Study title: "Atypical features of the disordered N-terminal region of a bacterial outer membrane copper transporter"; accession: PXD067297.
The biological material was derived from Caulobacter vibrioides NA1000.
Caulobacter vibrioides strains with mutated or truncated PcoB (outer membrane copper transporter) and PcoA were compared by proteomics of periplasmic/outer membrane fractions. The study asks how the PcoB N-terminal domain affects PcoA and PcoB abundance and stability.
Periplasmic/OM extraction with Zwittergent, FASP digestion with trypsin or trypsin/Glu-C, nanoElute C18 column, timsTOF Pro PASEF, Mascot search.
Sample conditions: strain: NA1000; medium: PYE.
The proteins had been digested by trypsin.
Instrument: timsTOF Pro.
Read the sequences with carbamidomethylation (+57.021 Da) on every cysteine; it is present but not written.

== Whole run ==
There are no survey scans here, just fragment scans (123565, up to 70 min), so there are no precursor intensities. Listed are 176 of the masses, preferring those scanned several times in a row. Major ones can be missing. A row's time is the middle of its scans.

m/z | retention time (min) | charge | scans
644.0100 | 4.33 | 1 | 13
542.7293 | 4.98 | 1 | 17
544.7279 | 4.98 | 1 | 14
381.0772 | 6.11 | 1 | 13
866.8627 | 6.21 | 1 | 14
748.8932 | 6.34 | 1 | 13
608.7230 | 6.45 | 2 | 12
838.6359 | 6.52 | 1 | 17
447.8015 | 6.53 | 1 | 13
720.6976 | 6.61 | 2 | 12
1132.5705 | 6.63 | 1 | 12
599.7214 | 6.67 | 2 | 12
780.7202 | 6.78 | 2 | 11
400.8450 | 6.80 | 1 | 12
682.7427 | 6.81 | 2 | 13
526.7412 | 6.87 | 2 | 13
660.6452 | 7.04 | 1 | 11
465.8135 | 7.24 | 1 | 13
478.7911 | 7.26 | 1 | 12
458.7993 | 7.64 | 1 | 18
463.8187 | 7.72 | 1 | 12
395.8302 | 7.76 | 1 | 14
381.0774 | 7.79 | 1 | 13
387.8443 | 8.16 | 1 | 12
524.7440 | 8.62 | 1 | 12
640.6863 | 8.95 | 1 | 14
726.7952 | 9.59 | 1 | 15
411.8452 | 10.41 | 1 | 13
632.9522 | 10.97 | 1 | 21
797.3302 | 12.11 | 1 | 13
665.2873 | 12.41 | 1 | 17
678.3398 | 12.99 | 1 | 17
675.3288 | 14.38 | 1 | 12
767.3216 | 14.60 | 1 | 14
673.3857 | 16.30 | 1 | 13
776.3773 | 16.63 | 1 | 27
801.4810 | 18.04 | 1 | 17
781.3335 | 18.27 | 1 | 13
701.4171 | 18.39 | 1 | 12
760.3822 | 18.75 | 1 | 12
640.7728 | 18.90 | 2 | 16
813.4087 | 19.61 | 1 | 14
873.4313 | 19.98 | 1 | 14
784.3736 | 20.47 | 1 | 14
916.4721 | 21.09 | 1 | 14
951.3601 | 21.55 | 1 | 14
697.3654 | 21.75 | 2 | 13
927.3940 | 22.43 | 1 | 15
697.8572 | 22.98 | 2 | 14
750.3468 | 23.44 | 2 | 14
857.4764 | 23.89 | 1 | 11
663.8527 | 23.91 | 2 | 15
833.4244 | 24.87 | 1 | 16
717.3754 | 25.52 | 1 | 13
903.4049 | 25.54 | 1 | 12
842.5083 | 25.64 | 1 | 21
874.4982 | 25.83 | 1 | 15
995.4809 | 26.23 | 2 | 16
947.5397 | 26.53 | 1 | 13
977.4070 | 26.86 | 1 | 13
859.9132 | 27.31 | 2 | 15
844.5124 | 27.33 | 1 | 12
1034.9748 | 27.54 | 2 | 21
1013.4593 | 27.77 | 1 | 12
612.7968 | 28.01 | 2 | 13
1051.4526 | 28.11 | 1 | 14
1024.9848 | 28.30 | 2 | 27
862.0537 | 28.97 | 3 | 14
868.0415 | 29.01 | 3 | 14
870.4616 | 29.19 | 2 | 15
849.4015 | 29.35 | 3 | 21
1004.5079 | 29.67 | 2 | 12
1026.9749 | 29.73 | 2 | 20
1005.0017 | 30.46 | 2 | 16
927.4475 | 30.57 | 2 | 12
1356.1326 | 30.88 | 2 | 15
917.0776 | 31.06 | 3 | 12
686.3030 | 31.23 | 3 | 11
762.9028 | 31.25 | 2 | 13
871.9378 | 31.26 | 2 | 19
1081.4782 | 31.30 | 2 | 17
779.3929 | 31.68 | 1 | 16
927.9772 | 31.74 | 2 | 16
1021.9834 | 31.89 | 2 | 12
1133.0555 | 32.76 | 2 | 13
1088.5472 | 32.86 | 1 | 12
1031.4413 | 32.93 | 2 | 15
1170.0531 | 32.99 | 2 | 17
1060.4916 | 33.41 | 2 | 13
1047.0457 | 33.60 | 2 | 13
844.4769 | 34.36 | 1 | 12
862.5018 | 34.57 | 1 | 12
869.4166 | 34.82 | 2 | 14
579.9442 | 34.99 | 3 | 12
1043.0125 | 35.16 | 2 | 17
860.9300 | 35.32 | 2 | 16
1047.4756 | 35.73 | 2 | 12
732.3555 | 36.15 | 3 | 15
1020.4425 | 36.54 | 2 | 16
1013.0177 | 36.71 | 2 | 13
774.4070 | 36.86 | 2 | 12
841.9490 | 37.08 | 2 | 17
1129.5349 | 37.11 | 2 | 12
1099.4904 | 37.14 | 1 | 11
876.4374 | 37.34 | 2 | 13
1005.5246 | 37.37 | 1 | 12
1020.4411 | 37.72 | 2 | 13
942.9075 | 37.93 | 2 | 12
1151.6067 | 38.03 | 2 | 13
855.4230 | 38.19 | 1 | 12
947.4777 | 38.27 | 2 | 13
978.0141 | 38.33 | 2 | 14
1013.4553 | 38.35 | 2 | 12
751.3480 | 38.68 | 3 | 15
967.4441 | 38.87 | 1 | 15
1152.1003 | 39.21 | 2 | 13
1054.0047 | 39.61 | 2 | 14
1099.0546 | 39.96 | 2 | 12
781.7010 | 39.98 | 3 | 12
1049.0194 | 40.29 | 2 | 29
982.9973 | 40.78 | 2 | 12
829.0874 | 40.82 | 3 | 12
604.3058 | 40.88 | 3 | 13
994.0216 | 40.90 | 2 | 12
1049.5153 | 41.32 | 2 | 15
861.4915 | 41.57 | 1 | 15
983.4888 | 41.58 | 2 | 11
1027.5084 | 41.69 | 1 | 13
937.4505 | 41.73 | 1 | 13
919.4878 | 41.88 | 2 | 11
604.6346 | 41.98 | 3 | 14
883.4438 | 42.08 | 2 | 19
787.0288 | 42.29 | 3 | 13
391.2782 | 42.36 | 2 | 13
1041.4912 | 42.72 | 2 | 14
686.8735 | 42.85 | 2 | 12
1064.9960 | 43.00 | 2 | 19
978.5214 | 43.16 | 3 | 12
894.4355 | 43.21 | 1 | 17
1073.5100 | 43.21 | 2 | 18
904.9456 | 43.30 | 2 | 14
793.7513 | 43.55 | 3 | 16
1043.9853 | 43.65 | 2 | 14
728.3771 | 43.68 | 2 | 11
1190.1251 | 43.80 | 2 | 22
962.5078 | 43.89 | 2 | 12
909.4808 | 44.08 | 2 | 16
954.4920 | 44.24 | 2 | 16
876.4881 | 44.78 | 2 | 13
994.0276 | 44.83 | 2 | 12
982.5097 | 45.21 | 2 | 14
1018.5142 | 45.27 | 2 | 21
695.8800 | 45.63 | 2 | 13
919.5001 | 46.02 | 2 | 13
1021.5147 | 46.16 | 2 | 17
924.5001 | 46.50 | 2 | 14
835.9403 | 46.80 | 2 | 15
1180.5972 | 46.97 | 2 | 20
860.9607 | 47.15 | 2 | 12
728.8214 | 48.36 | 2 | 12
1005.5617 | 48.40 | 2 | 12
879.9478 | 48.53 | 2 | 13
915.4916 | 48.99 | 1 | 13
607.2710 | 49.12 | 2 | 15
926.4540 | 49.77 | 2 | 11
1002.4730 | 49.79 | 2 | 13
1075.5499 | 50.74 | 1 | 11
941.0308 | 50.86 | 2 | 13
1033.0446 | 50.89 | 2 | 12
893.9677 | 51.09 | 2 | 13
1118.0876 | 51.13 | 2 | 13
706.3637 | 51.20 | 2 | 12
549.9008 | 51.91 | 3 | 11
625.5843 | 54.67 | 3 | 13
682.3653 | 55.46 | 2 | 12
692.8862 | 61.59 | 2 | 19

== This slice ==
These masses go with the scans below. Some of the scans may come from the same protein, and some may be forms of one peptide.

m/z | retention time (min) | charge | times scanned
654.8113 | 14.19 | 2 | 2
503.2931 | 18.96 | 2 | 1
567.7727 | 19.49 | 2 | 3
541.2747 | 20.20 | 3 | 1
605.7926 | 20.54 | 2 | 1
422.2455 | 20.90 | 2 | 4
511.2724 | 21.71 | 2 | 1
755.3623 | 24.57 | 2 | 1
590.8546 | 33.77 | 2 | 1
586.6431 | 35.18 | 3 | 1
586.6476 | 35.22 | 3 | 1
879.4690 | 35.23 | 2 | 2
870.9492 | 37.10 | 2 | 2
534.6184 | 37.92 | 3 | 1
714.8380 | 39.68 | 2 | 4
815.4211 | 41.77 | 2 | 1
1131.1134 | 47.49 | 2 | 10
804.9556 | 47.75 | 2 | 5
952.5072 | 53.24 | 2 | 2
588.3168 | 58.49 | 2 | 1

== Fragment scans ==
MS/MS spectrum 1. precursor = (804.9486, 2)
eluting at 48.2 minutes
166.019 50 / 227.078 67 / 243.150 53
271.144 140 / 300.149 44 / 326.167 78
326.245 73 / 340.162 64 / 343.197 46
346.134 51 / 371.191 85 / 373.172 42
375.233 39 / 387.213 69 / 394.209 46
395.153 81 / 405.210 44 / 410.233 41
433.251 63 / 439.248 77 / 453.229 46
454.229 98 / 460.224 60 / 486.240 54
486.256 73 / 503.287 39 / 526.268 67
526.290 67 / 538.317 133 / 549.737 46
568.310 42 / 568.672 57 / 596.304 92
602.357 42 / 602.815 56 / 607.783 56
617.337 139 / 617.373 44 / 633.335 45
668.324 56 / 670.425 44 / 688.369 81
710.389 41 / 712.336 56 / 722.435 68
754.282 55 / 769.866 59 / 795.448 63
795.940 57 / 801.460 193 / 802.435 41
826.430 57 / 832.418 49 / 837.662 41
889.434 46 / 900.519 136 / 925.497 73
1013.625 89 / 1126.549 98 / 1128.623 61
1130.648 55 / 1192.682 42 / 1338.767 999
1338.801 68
Sequence: AAGAPLDIVIANAGVTR, probability 99%
Protein: 3-oxoacyl-[acyl-carrier-protein] reductase (CCNA_01747, A0A0H3C8Q3)
Peak identities: 271.144 = b4 | 326.167 = int(PLD) | 326.245 = int(IVI) | 375.233 = y3 | 486.256 = y5-NH3 | 503.287 = y5 | 538.317 = int(PLDIV) | 568.310 = a7 | 596.304 = b7 | 617.337 = y6 | 688.369 = y7 | 795.940 = p-H2O++ | 801.460 = y8 | 900.519 = y9 | 1013.625 = y10 | 1128.623 = y11 | 1338.767 = y13

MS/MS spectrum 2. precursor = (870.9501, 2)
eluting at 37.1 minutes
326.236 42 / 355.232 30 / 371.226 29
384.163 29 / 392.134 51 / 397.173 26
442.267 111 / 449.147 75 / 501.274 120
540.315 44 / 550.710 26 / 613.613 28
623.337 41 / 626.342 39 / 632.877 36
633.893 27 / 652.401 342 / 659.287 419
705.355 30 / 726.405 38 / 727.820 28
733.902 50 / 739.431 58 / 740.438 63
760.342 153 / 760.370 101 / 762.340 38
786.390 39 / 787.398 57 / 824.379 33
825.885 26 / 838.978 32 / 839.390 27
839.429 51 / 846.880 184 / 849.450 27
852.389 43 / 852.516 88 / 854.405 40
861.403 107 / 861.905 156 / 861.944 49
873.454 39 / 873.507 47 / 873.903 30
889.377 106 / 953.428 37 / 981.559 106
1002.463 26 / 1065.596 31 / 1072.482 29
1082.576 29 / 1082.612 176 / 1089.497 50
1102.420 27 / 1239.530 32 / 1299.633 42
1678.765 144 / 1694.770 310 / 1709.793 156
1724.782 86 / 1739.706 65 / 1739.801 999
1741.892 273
Sequence: IAKEPISLETPIGDEE, probability 99%
Protein: RNA polymerase sigma factor RpoD (rpoD, P52324)
Peak identities: 392.134 = y3 | 442.267 = b4 | 449.147 = y4 | 652.401 = b6 | 659.287 = y6 | 739.431 = b7 | 760.342 = y7 | 852.516 = b8 | 861.944 = p-H2O++ | 889.377 = y8 | 981.559 = b9 | 1002.463 = y9 | 1065.596 = b10-NH3 | 1082.612 = b10 | 1089.497 = y10 | 1299.633 = y12

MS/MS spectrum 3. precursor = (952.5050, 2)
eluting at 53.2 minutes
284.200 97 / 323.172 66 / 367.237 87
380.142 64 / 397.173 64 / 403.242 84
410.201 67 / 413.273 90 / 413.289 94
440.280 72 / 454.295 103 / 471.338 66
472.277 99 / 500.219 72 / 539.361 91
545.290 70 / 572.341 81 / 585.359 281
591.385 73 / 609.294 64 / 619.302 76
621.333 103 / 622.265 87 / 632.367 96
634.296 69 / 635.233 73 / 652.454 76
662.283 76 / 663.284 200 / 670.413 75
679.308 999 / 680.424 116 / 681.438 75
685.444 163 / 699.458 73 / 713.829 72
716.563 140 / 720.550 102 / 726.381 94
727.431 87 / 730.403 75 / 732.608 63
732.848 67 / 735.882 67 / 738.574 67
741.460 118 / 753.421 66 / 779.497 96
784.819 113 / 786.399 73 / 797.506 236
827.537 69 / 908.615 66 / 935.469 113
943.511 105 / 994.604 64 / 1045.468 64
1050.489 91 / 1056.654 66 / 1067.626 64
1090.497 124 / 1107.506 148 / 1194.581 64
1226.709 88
Sequence: IIGITSIVGVTGNPGQTNY, probability 85%
Protein: 3-oxoacyl-[acyl-carrier-protein] reductase (CCNA_01747, A0A0H3C8Q3)
Peak identities: 284.200 = b3 | 380.142 = y3-NH3 | 397.173 = y3 | 585.359 = b6 | 662.283 = y6-NH3 | 679.308 = y6 | 680.424 = b7-H2O | 779.497 = b8-H2O | 797.506 = b8 | 943.511 = p-H2O++ | 1050.489 = y10 | 1090.497 = y11-NH3 | 1107.506 = y11

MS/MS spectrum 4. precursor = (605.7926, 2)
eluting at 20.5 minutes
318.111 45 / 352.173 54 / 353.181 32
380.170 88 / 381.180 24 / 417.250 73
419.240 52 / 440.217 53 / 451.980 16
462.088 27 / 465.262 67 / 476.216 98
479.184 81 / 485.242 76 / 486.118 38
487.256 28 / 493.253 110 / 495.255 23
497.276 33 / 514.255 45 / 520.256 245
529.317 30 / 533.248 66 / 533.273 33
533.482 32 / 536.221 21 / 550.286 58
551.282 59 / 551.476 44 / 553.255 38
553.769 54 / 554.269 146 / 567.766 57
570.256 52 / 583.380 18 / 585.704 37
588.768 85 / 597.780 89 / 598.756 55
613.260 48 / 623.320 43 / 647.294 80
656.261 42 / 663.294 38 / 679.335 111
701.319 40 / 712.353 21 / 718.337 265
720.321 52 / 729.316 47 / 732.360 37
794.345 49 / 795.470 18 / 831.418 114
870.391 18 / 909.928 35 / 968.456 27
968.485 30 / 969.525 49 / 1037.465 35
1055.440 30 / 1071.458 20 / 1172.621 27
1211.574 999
Sequence: NGAHLADDLER, probability 99%
Protein: Omega-aminotransferase (aptA, Q9A3Q9)
Peak identities: 352.173 = a4 | 380.170 = b4 | 417.250 = y3 | 476.216 = b5-NH3 | 493.253 = b5 | 514.255 = y4-H2O | 520.256 = y9++ | 647.294 = y5 | 701.319 = y6-NH3 | 718.337 = y6 | 794.345 = b8 | 831.418 = y7 | 968.485 = y8

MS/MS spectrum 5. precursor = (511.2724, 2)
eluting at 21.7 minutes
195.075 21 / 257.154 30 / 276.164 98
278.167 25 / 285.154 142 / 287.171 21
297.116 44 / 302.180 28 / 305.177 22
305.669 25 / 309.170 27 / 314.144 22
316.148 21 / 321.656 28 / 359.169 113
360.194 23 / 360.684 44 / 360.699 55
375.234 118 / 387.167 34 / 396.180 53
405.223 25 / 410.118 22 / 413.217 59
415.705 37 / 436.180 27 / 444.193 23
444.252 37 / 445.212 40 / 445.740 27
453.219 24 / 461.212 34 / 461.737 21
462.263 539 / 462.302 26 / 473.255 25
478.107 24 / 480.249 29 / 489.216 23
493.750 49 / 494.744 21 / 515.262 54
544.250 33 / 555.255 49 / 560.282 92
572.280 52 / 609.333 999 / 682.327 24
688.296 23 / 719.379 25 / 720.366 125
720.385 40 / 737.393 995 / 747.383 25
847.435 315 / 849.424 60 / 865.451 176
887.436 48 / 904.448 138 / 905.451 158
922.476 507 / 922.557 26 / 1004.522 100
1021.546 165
Sequence: VGQQFSVTR, probability 99%
Protein: RNA polymerase sigma factor RpoD (rpoD, P52324)
Peak identities: 276.164 = y2 | 285.154 = b3 | 305.177 = y5++ | 314.144 = int(GQQ) | 360.194 = y6-H2O++ | 360.684 = y6-NH3++ | 375.234 = y3 | 396.180 = b4-NH3 | 413.217 = b4 | 444.252 = y4-H2O | 453.219 = y8-NH3++ | 461.212 = int(GQQF) | 461.737 = y8++ | 462.263 = y4 | 560.282 = b5 | 609.333 = y5 | 719.379 = y6-H2O | 720.366 = y6-NH3 | 737.393 = y6 | 847.435 = b8 | 865.451 = y7 | 904.448 = y8-H2O | 905.451 = y8-NH3 | 922.476 = y8 | 1021.546 = p

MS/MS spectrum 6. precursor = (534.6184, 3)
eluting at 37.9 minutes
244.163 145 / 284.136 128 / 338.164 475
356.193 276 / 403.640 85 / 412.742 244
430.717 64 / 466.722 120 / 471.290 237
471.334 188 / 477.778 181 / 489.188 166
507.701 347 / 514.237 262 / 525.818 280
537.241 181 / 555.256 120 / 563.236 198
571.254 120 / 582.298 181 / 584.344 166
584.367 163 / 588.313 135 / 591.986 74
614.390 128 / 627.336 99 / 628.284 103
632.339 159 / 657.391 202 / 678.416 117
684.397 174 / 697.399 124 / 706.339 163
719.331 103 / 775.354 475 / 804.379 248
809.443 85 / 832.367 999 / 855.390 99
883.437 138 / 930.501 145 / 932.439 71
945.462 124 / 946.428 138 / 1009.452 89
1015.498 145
Sequence: GYHGVGFGGISVGGIPK, probability 90%
Protein: Omega-aminotransferase (aptA, Q9A3Q9)
Peak identities: 244.163 = y2 | 471.290 = y5 | 514.237 = b5 | 571.254 = b6 | 657.391 = y7 | 775.354 = b8 | 804.379 = a9 | 832.367 = b9 | 945.462 = b10

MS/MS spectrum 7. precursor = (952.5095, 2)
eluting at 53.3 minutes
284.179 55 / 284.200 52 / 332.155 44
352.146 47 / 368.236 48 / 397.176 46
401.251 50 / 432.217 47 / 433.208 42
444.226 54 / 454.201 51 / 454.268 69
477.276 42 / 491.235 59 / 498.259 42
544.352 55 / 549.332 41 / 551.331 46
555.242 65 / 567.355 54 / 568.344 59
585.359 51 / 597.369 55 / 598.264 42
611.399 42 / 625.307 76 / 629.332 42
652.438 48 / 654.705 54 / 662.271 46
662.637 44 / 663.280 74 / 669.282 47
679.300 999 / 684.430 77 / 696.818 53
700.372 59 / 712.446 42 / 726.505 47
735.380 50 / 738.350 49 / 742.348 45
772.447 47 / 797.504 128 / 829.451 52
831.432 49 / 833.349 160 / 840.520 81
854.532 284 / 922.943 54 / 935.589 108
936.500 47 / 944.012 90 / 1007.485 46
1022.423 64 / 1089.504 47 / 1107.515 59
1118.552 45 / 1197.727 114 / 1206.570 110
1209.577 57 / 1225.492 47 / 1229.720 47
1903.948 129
The same precursor as scan 3 and at about the same time. Recurring here: that scan's b3, b6, b8, y3, y6 and y11.
Sequence: IIGITSIVGVTGNPGQTNY, probability 90%
Protein: 3-oxoacyl-[acyl-carrier-protein] reductase (CCNA_01747, A0A0H3C8Q3)
Peak identities: 284.200 = b3 | 397.176 = y3 | 567.355 = b6-H2O | 585.359 = b6 | 662.271 = y6-NH3 | 679.300 = y6 | 797.504 = b8 | 833.349 = y8-NH3 | 854.532 = b9 | 935.589 = b10-H2O | 944.012 = p-NH3++ | 1089.504 = y11-H2O | 1107.515 = y11 | 1206.570 = y12

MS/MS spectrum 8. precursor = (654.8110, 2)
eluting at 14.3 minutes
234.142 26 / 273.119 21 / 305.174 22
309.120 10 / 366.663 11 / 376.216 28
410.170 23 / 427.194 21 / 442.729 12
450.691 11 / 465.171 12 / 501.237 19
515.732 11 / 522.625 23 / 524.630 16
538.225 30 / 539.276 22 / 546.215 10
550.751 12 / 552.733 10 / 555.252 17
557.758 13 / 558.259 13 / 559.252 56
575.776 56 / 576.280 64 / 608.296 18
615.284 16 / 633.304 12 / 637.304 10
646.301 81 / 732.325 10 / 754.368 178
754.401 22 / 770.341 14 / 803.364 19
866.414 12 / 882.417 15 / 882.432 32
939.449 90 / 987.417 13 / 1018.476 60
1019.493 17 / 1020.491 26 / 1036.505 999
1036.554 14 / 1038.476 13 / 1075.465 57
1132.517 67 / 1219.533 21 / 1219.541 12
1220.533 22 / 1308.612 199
Sequence: TGNPGQTNYAASK, probability 99%
Protein: 3-oxoacyl-[acyl-carrier-protein] reductase (CCNA_01747, A0A0H3C8Q3)
Peak identities: 234.142 = y2 | 273.119 = b3 | 376.216 = y4 | 410.170 = b5-NH3 | 427.194 = b5 | 538.225 = b6-NH3 | 539.276 = y5 | 555.252 = b6 | 575.776 = y11++ | 576.280 = y11++ M+1 | 646.301 = p-NH3++ | 754.368 = y7 | 770.341 = b8 | 882.432 = y8 | 939.449 = y9 | 987.417 = b10-NH3 | 1018.476 = y10-H2O | 1019.493 = y10-NH3 | 1036.505 = y10 | 1075.465 = b11 | 1132.517 = y11-H2O | 1308.612 = p

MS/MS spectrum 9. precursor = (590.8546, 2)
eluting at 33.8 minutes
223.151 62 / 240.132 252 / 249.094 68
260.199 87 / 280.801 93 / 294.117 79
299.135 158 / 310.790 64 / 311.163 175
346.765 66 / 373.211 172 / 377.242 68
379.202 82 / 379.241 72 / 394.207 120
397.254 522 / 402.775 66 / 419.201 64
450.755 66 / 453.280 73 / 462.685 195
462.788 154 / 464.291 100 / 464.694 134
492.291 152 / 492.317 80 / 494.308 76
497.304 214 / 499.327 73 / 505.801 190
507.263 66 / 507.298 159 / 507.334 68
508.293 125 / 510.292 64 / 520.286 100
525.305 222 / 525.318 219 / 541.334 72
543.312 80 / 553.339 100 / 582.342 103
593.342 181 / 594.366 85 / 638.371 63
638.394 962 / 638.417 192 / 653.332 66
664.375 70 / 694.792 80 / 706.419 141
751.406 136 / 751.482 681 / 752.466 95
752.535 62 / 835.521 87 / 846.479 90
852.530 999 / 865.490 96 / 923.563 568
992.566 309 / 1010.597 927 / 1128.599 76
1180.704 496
Sequence: GLSATIIQHLK, probability 99%
Protein: RNA polymerase sigma factor RpoD (rpoD, P52324)
Peak identities: 240.132 = b3-H2O | 260.199 = y2 | 397.254 = y3 | 453.280 = y8-H2O++ | 492.291 = int(IIQH) | 505.801 = y9++ | 508.293 = y4-NH3 | 525.305 = b6-H2O | 525.318 = y4 | 543.312 = b6 | 553.339 = y10-H2O++ | 582.342 = p-NH3++ | 638.394 = y5 | 751.482 = y6 | 852.530 = y7 | 923.563 = y8 | 1010.597 = y9 | 1180.704 = p

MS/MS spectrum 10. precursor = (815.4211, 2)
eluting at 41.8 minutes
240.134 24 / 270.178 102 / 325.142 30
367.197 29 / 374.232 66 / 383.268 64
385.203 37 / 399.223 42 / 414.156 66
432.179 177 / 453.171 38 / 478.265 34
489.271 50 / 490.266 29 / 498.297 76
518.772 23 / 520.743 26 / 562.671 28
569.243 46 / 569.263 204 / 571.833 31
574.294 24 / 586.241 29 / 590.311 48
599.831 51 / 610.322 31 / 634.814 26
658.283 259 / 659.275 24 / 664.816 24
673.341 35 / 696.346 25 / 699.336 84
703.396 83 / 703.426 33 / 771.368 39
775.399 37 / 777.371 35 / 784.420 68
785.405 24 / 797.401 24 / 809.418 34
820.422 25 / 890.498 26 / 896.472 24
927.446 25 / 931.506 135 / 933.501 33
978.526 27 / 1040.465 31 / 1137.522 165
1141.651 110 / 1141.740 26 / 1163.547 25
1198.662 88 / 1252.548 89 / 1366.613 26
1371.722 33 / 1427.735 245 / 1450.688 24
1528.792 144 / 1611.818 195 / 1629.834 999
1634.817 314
Sequence: TTGGDGPLLDLTDAGVK, probability 99%
Protein: RNA polymerase sigma factor RpoD (rpoD, P52324)
Peak identities: 414.156 = b5-H2O | 432.179 = b5 | 489.271 = y5 | 586.241 = b7 | 590.311 = y6 | 599.831 = y12++ | 699.336 = b8 | 703.396 = y7 | 927.446 = b10 | 931.506 = y9 | 1141.651 = y11 | 1198.662 = y12 | 1427.735 = y15 | 1528.792 = y16 | 1629.834 = p

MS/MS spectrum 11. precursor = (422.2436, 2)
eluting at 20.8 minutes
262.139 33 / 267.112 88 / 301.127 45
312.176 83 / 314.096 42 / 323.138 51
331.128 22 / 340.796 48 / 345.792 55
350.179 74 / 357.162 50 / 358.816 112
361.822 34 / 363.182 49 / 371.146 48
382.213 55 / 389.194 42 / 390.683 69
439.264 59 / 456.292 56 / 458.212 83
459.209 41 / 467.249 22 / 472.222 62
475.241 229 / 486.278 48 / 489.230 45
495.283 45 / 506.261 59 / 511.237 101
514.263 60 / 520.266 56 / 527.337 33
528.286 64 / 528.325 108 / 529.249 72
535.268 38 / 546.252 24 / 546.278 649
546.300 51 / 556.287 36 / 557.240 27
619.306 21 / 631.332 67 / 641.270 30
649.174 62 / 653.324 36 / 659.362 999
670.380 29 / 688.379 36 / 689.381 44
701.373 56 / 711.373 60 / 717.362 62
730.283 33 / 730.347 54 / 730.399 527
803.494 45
Sequence: IALAYHR, probability 99%
Protein: Omega-aminotransferase (aptA, Q9A3Q9)
Peak identities: 301.127 = int(YH) | 312.176 = y2 | 458.212 = y3-NH3 | 475.241 = y3 | 529.249 = y4-NH3 | 546.278 = y4 | 659.362 = y5 | 730.399 = y6

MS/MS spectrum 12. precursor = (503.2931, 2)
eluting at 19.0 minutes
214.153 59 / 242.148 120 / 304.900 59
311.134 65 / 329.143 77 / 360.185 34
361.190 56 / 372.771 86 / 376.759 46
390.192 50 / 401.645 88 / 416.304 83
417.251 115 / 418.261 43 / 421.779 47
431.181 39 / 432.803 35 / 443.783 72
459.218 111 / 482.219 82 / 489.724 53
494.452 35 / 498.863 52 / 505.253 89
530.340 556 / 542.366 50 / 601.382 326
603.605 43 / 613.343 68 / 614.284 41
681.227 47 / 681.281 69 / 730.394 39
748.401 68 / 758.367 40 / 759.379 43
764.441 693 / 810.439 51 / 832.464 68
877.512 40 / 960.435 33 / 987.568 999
Sequence: QLYAINKR, probability 99%
Protein: RNA polymerase sigma factor RpoD (rpoD, P52324)
Peak identities: 214.153 = a2 | 242.148 = b2 | 417.251 = y3 | 459.218 = b4-NH3 | 530.340 = y4 | 601.382 = y5 | 764.441 = y6 | 877.512 = y7

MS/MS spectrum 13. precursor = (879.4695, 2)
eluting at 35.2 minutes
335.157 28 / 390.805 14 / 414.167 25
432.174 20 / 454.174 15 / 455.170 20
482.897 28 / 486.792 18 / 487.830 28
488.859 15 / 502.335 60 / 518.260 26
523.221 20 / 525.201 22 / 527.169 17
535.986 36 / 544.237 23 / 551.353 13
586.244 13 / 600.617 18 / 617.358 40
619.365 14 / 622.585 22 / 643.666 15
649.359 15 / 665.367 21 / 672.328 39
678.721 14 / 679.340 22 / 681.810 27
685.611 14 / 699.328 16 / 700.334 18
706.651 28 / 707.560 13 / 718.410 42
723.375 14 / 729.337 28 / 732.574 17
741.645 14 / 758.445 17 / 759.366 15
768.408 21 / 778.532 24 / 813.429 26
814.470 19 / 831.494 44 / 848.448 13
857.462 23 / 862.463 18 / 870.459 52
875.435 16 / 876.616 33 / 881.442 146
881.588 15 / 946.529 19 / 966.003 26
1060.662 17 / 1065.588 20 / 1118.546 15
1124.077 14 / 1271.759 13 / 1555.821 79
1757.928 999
Relative to scan 10, this peptide measures about 128.10 Da heavier. Shared peaks include that scan's b5, b7 and b8. Moved by the same mass: that scan's y5 to 617.358 (y6 here), y6 to 718.410 (y7 here), y7 to 831.494 (y8 here), y15 to 1555.821 (y16 here).
Sequence: TTGGDGPLLDLTDAGVKK, probability 99%
Protein: RNA polymerase sigma factor RpoD (rpoD, P52324)
Peak identities: 414.167 = b5-H2O | 432.174 = b5 | 502.335 = y5 | 586.244 = b7 | 617.358 = y6 | 699.328 = b8 | 718.410 = y7 | 814.470 = y8-NH3 | 831.494 = y8 | 870.459 = p-H2O++ | 946.529 = y9 | 1555.821 = y16 | 1757.928 = p

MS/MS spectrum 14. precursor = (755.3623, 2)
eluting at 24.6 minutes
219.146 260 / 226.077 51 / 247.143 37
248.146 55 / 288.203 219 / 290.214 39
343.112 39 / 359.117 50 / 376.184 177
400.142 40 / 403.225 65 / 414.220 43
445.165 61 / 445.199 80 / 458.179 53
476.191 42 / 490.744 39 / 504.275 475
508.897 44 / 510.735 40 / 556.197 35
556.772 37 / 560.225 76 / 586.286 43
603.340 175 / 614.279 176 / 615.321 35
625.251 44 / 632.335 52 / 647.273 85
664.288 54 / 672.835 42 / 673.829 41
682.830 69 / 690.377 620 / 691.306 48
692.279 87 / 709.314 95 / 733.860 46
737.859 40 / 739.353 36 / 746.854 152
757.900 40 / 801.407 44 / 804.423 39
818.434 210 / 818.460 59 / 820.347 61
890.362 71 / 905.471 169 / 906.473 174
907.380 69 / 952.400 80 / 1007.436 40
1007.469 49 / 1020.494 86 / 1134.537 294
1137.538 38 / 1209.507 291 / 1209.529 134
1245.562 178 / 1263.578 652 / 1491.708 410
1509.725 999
Sequence: FVENDSQSVTDIR, probability 99%
Protein: RNA polymerase sigma factor RpoD (rpoD, P52324)
Peak identities: 219.146 = a2 | 247.143 = b2 | 288.203 = y2 | 359.117 = int(END) | 376.184 = b3 | 403.225 = y3 | 445.165 = int(NDSQ) | 504.275 = y4 | 603.340 = y5 | 664.288 = a6 | 690.377 = y6 | 692.279 = b6 | 746.854 = p-NH3++ | 801.407 = y7-NH3 | 818.434 = y7 | 820.347 = b7 | 905.471 = y8 | 906.473 = y8 M+1 | 907.380 = b8 | 1020.494 = y9 | 1134.537 = y10 | 1245.562 = y11-H2O | 1263.578 = y11

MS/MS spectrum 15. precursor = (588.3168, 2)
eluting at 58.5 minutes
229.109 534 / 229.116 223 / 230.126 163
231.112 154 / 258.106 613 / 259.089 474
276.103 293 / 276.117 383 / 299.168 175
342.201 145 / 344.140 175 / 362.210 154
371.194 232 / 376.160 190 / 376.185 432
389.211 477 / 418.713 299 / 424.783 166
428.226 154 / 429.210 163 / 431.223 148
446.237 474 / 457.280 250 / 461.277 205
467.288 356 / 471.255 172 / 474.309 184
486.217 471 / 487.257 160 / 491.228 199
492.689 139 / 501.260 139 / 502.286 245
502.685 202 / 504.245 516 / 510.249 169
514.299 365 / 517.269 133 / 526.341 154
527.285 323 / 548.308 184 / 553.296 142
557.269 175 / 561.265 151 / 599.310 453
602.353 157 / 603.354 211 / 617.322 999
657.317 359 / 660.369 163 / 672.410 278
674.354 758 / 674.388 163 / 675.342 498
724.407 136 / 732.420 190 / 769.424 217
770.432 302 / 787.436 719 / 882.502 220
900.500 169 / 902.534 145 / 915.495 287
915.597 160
Sequence: GLQFLDLIQE, probability 99%
Protein: RNA polymerase sigma factor RpoD (rpoD, P52324)
Peak identities: 258.106 = y2-H2O | 259.089 = y2-NH3 | 276.117 = y2 | 299.168 = b3 | 342.201 = int(LDL) | 371.194 = y3-H2O | 376.185 = int(FLD) | 389.211 = y3 | 428.226 = b4-H2O | 429.210 = b4-NH3 | 446.237 = b4 | 502.286 = y4 | 504.245 = int(QFLD) | 599.310 = y5-H2O | 617.322 = y5 | 657.317 = b6-NH3 | 674.354 = b6 | 769.424 = b7-H2O | 787.436 = b7 | 882.502 = b8-H2O

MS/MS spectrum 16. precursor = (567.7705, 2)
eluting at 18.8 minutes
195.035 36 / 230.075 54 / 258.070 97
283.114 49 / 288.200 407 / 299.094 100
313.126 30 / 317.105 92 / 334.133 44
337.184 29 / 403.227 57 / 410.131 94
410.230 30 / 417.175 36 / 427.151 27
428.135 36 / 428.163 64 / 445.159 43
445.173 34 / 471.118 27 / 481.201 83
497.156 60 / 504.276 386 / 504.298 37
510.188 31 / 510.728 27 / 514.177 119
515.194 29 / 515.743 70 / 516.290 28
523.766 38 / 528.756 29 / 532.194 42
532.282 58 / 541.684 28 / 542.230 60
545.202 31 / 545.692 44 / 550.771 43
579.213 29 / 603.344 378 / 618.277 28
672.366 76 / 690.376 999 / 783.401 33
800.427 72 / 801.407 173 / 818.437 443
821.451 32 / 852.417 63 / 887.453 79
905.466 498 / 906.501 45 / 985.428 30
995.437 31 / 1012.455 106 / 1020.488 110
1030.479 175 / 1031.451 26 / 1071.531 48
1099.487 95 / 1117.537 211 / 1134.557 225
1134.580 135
Compared with scan 14, this peptide measures about 375.18 Da lighter. Recurring here: scan 14's y2, y3, y4, y5, y6, y7, y8 and y9. Shifted by that mass: that scan's b7 to 445.173 (b4 here), b8 to 532.194 (b5 here).
Sequence: NDSQSVTDIR, probability 99%
Protein: RNA polymerase sigma factor RpoD (rpoD, P52324)
Peak identities: 230.075 = b2 | 288.200 = y2 | 299.094 = b3-H2O | 317.105 = b3 | 337.184 = y6-NH3++ | 403.227 = y3 | 427.151 = b4-H2O | 428.135 = b4-NH3 | 445.173 = b4 | 504.276 = y4 | 514.177 = b5-H2O | 532.194 = b5 | 603.344 = y5 | 672.366 = y6-H2O | 690.376 = y6 | 800.427 = y7-H2O | 801.407 = y7-NH3 | 818.437 = y7 | 887.453 = y8-H2O | 905.466 = y8 | 1020.488 = y9

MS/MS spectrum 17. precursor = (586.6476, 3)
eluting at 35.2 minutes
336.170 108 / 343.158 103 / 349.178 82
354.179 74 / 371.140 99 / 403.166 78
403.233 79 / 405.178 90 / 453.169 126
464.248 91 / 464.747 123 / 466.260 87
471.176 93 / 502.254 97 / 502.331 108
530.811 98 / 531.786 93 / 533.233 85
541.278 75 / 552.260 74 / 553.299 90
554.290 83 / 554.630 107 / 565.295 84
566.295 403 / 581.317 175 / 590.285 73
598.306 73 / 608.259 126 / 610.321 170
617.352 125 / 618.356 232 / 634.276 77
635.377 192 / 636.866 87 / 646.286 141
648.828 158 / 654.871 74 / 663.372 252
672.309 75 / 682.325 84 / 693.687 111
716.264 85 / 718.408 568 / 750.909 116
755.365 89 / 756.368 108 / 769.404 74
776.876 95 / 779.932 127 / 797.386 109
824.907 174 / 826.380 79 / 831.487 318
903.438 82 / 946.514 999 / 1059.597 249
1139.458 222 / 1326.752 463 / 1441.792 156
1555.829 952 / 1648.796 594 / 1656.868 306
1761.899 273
The same neutral mass as scan 13, at another charge and at about the same time. Shared peaks include scan 13's y5, y6, y7, y8, y9 and y16.
Sequence: TTGGDGPLLDLTDAGVKK, probability 99%
Protein: RNA polymerase sigma factor RpoD (rpoD, P52324)
Peak identities: 343.158 = int(DAGV) | 471.176 = b6-H2O | 502.331 = y5 | 617.352 = y6 | 654.871 = y13-H2O++ | 718.408 = y7 | 769.404 = y16-H2O++ | 831.487 = y8 | 946.514 = y9 | 1059.597 = y10 | 1326.752 = y13 | 1441.792 = y14 | 1555.829 = y16 | 1656.868 = y17

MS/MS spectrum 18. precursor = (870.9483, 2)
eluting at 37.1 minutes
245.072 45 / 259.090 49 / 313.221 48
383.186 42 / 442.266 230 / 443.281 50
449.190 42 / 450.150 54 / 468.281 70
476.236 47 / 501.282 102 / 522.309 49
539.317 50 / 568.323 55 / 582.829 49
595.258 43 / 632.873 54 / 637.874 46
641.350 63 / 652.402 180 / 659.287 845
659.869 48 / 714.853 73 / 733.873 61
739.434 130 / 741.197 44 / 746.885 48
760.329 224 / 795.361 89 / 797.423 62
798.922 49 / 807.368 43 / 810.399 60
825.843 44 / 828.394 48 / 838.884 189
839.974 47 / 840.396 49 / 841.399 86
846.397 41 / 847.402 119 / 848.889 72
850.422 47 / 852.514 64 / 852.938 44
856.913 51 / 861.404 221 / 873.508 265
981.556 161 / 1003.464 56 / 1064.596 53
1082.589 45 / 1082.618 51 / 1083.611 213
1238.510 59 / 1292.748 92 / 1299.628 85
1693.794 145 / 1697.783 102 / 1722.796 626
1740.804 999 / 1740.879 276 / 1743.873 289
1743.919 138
Same precursor as scan 2 and at about the same time. Recurring here: scan 2's b6, b7, b8, b9, b10, y6, y7 and y12.
Sequence: IAKEPISLETPIGDEE, probability 99%
Protein: RNA polymerase sigma factor RpoD (rpoD, P52324)
Peak identities: 259.090 = y2-H2O | 313.221 = b3 | 442.266 = b4 | 468.281 = int(KEPI) | 539.317 = b5 | 637.874 = b12-H2O++ | 641.350 = int(PISLET) | 652.402 = b6 | 659.287 = y6 | 739.434 = b7 | 760.329 = y7 | 797.423 = b15++ | 852.514 = b8 | 981.556 = b9 | 1064.596 = b10-H2O | 1082.618 = b10 | 1292.748 = b12 | 1299.628 = y12 | 1740.879 = p

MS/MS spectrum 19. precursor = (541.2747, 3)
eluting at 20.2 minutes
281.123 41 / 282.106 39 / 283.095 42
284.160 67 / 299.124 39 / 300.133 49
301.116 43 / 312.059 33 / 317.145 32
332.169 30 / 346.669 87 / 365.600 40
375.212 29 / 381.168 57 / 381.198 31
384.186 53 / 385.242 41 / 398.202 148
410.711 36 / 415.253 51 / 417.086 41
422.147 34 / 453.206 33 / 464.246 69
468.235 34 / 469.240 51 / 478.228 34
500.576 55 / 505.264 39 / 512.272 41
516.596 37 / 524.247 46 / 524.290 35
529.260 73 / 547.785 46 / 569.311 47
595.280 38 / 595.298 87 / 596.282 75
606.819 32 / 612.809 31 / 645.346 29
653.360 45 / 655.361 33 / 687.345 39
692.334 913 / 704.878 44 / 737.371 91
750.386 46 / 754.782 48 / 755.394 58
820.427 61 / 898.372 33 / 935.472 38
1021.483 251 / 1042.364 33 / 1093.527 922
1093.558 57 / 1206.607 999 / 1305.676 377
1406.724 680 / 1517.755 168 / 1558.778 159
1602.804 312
Sequence: NTTVIASDKPAAYDR, probability 99%
Protein: RNA polymerase sigma factor RpoD (rpoD, P52324)
Peak identities: 317.145 = b3 | 346.669 = y6++ | 385.242 = int(TVIA) | 398.202 = b4-H2O | 415.253 = int(TTVI) | 453.206 = y3 | 468.235 = y8++ | 505.264 = b10-H2O++ | 512.272 = b5-NH3 | 524.247 = y4 | 595.280 = y5 | 595.298 = y11-NH3++ | 692.334 = y6 | 820.427 = y7 | 1093.527 = y10 | 1206.607 = y11 | 1305.676 = y12 | 1406.724 = y13

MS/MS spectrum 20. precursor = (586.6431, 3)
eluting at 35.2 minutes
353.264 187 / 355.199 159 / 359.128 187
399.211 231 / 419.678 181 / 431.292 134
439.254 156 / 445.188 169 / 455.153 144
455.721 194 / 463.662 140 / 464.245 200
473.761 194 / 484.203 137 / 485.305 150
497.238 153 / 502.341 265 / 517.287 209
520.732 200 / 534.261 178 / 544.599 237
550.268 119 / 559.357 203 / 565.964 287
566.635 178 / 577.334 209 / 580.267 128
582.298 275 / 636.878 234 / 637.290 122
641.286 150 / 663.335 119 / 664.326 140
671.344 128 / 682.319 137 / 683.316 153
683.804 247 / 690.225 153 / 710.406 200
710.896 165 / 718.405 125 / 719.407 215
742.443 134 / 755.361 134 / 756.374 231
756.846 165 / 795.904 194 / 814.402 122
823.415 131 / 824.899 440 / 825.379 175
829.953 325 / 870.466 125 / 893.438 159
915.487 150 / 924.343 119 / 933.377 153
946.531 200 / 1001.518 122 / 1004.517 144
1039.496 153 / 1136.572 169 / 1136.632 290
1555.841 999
Sequence: TTGGDGPLLDLTDAGVKK, probability 45%
Protein: RNA polymerase sigma factor RpoD (rpoD, P52324), if the peptide is right
Peak identities: 431.292 = y4 | 473.761 = y9++ | 485.305 = y5-NH3 | 502.341 = y5 | 718.405 = y7 | 946.531 = y9 | 1555.841 = y16

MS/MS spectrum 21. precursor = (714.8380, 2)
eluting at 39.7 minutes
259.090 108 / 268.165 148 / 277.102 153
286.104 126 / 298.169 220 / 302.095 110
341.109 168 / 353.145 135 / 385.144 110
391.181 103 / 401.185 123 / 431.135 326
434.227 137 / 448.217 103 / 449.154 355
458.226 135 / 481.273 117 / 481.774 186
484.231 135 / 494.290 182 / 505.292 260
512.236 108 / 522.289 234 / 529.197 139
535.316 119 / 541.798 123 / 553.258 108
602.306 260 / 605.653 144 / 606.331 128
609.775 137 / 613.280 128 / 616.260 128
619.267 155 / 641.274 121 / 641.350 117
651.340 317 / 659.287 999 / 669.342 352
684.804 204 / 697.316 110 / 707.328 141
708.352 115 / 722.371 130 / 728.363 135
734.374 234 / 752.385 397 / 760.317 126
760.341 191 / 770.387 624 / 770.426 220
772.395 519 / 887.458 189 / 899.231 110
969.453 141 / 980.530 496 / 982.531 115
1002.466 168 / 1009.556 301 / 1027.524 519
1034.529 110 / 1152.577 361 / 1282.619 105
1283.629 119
Compared with scan 18, the neutral mass is about 312.22 Da lighter. Shared peaks include that scan's y6 and y7. Moved by the same mass: that scan's b9 to 669.342 (b6 here), b10 to 770.387 (b7 here), b12 to 980.530 (b9 here).
Sequence: EPISLETPIGDEE, probability 80%
Protein: RNA polymerase sigma factor RpoD (rpoD, P52324), if the peptide is right
Peak identities: 259.090 = y2-H2O | 268.165 = int(PIG) | 277.102 = y2 | 431.135 = y4-H2O | 449.154 = y4 | 512.236 = int(PIGDE) | 522.289 = b5-H2O | 641.274 = y6-H2O | 641.350 = a6 | 651.340 = b6-H2O | 659.287 = y6 | 669.342 = b6 | 752.385 = b7-H2O | 760.341 = y7 | 770.387 = b7 | 980.530 = b9 | 1002.466 = y9 | 1152.577 = b11

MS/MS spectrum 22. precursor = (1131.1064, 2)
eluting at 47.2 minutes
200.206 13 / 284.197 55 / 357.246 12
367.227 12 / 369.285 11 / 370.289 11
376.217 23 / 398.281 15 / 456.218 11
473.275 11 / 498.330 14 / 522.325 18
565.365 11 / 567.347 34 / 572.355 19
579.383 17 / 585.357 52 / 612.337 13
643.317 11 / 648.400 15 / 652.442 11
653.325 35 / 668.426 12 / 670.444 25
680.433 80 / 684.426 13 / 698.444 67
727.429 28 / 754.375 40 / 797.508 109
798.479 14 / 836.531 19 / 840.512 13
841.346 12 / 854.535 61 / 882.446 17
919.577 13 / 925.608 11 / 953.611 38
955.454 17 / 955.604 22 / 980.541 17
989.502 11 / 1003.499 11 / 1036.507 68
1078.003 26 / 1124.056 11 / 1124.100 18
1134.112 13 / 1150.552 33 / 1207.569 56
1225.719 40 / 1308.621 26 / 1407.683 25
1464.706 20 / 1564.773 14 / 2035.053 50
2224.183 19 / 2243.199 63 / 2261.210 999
Against scan 7, the neutral mass is about 357.19 Da heavier. The peaks in common include scan 7's b3, b6, b8 and b9. Moved by the same mass: scan 7's y3 to 754.375 (y7 here), y6 to 1036.507 (y10 here), y11 to 1464.706 (y15 here).
Sequence: IIGITSIVGVTGNPGQTNYAASK, probability 99%
Protein: 3-oxoacyl-[acyl-carrier-protein] reductase (CCNA_01747, A0A0H3C8Q3)
Peak identities: 284.197 = b3 | 376.217 = y4 | 498.330 = b5 | 567.347 = b6-H2O | 585.357 = b6 | 653.325 = y6 | 680.433 = b7-H2O | 698.444 = b7 | 754.375 = y7 | 797.508 = b8 | 836.531 = b9-H2O | 854.535 = b9 | 882.446 = y8 | 925.608 = a10 | 953.611 = b10 | 989.502 = y20++ | 1036.507 = y10 | 1150.552 = y11 | 1207.569 = y12 | 1225.719 = b13 | 1308.621 = y13 | 1407.683 = y14 | 1464.706 = y15 | 2035.053 = y21 | 2261.210 = p

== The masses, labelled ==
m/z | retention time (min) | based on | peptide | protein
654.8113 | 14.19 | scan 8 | TGNPGQTNYAASK | 3-oxoacyl-[acyl-carrier-protein] reductase (A0A0H3C8Q3)
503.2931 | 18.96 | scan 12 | QLYAINKR | rpoD
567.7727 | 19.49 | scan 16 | NDSQSVTDIR | rpoD
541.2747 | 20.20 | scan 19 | NTTVIASDKPAAYDR | rpoD
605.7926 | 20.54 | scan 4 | NGAHLADDLER | aptA
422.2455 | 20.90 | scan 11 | IALAYHR | aptA
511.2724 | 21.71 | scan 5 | VGQQFSVTR | rpoD
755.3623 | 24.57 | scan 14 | FVENDSQSVTDIR | rpoD
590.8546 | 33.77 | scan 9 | GLSATIIQHLK | rpoD
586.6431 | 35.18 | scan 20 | TTGGDGPLLDLTDAGVKK (only a guess) | rpoD, if the peptide is right
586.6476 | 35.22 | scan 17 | TTGGDGPLLDLTDAGVKK | rpoD
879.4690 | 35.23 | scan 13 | TTGGDGPLLDLTDAGVKK | rpoD
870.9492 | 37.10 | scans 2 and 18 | IAKEPISLETPIGDEE | rpoD
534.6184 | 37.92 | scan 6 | GYHGVGFGGISVGGIPK | aptA
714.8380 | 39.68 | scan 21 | EPISLETPIGDEE (uncertain) | rpoD, if the peptide is right
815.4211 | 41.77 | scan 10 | TTGGDGPLLDLTDAGVK | rpoD
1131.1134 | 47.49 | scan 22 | IIGITSIVGVTGNPGQTNYAASK | 3-oxoacyl-[acyl-carrier-protein] reductase (A0A0H3C8Q3)
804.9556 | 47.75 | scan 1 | AAGAPLDIVIANAGVTR | 3-oxoacyl-[acyl-carrier-protein] reductase (A0A0H3C8Q3)
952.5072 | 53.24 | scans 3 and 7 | IIGITSIVGVTGNPGQTNY | 3-oxoacyl-[acyl-carrier-protein] reductase (A0A0H3C8Q3)
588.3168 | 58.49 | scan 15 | GLQFLDLIQE | rpoD

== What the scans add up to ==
- Scans 1, 3, 7, 8 and 22: 4 peptides of 3-oxoacyl-[acyl-carrier-protein] reductase (CCNA_01747, A0A0H3C8Q3). These scans cover residues 77-93 and 135-157 of its 246 residues.
- Scans 2, 5, 9, 10, 12, 13, 14, 15, 16, 17, 18 and 19: 10 peptides of RNA polymerase sigma factor RpoD (rpoD, P52324). These scans cover residues 14-31, 96-110, 287-297, 312-319, 368-380, 437-446, 539-554 and 615-623 of its 652 residues. Scans 20 and 21 may belong here too.
- Scans 4, 6 and 11: 3 peptides of Omega-aminotransferase (aptA, Q9A3Q9). These scans cover residues 122-128, 144-160 and 193-203 of its 439 residues.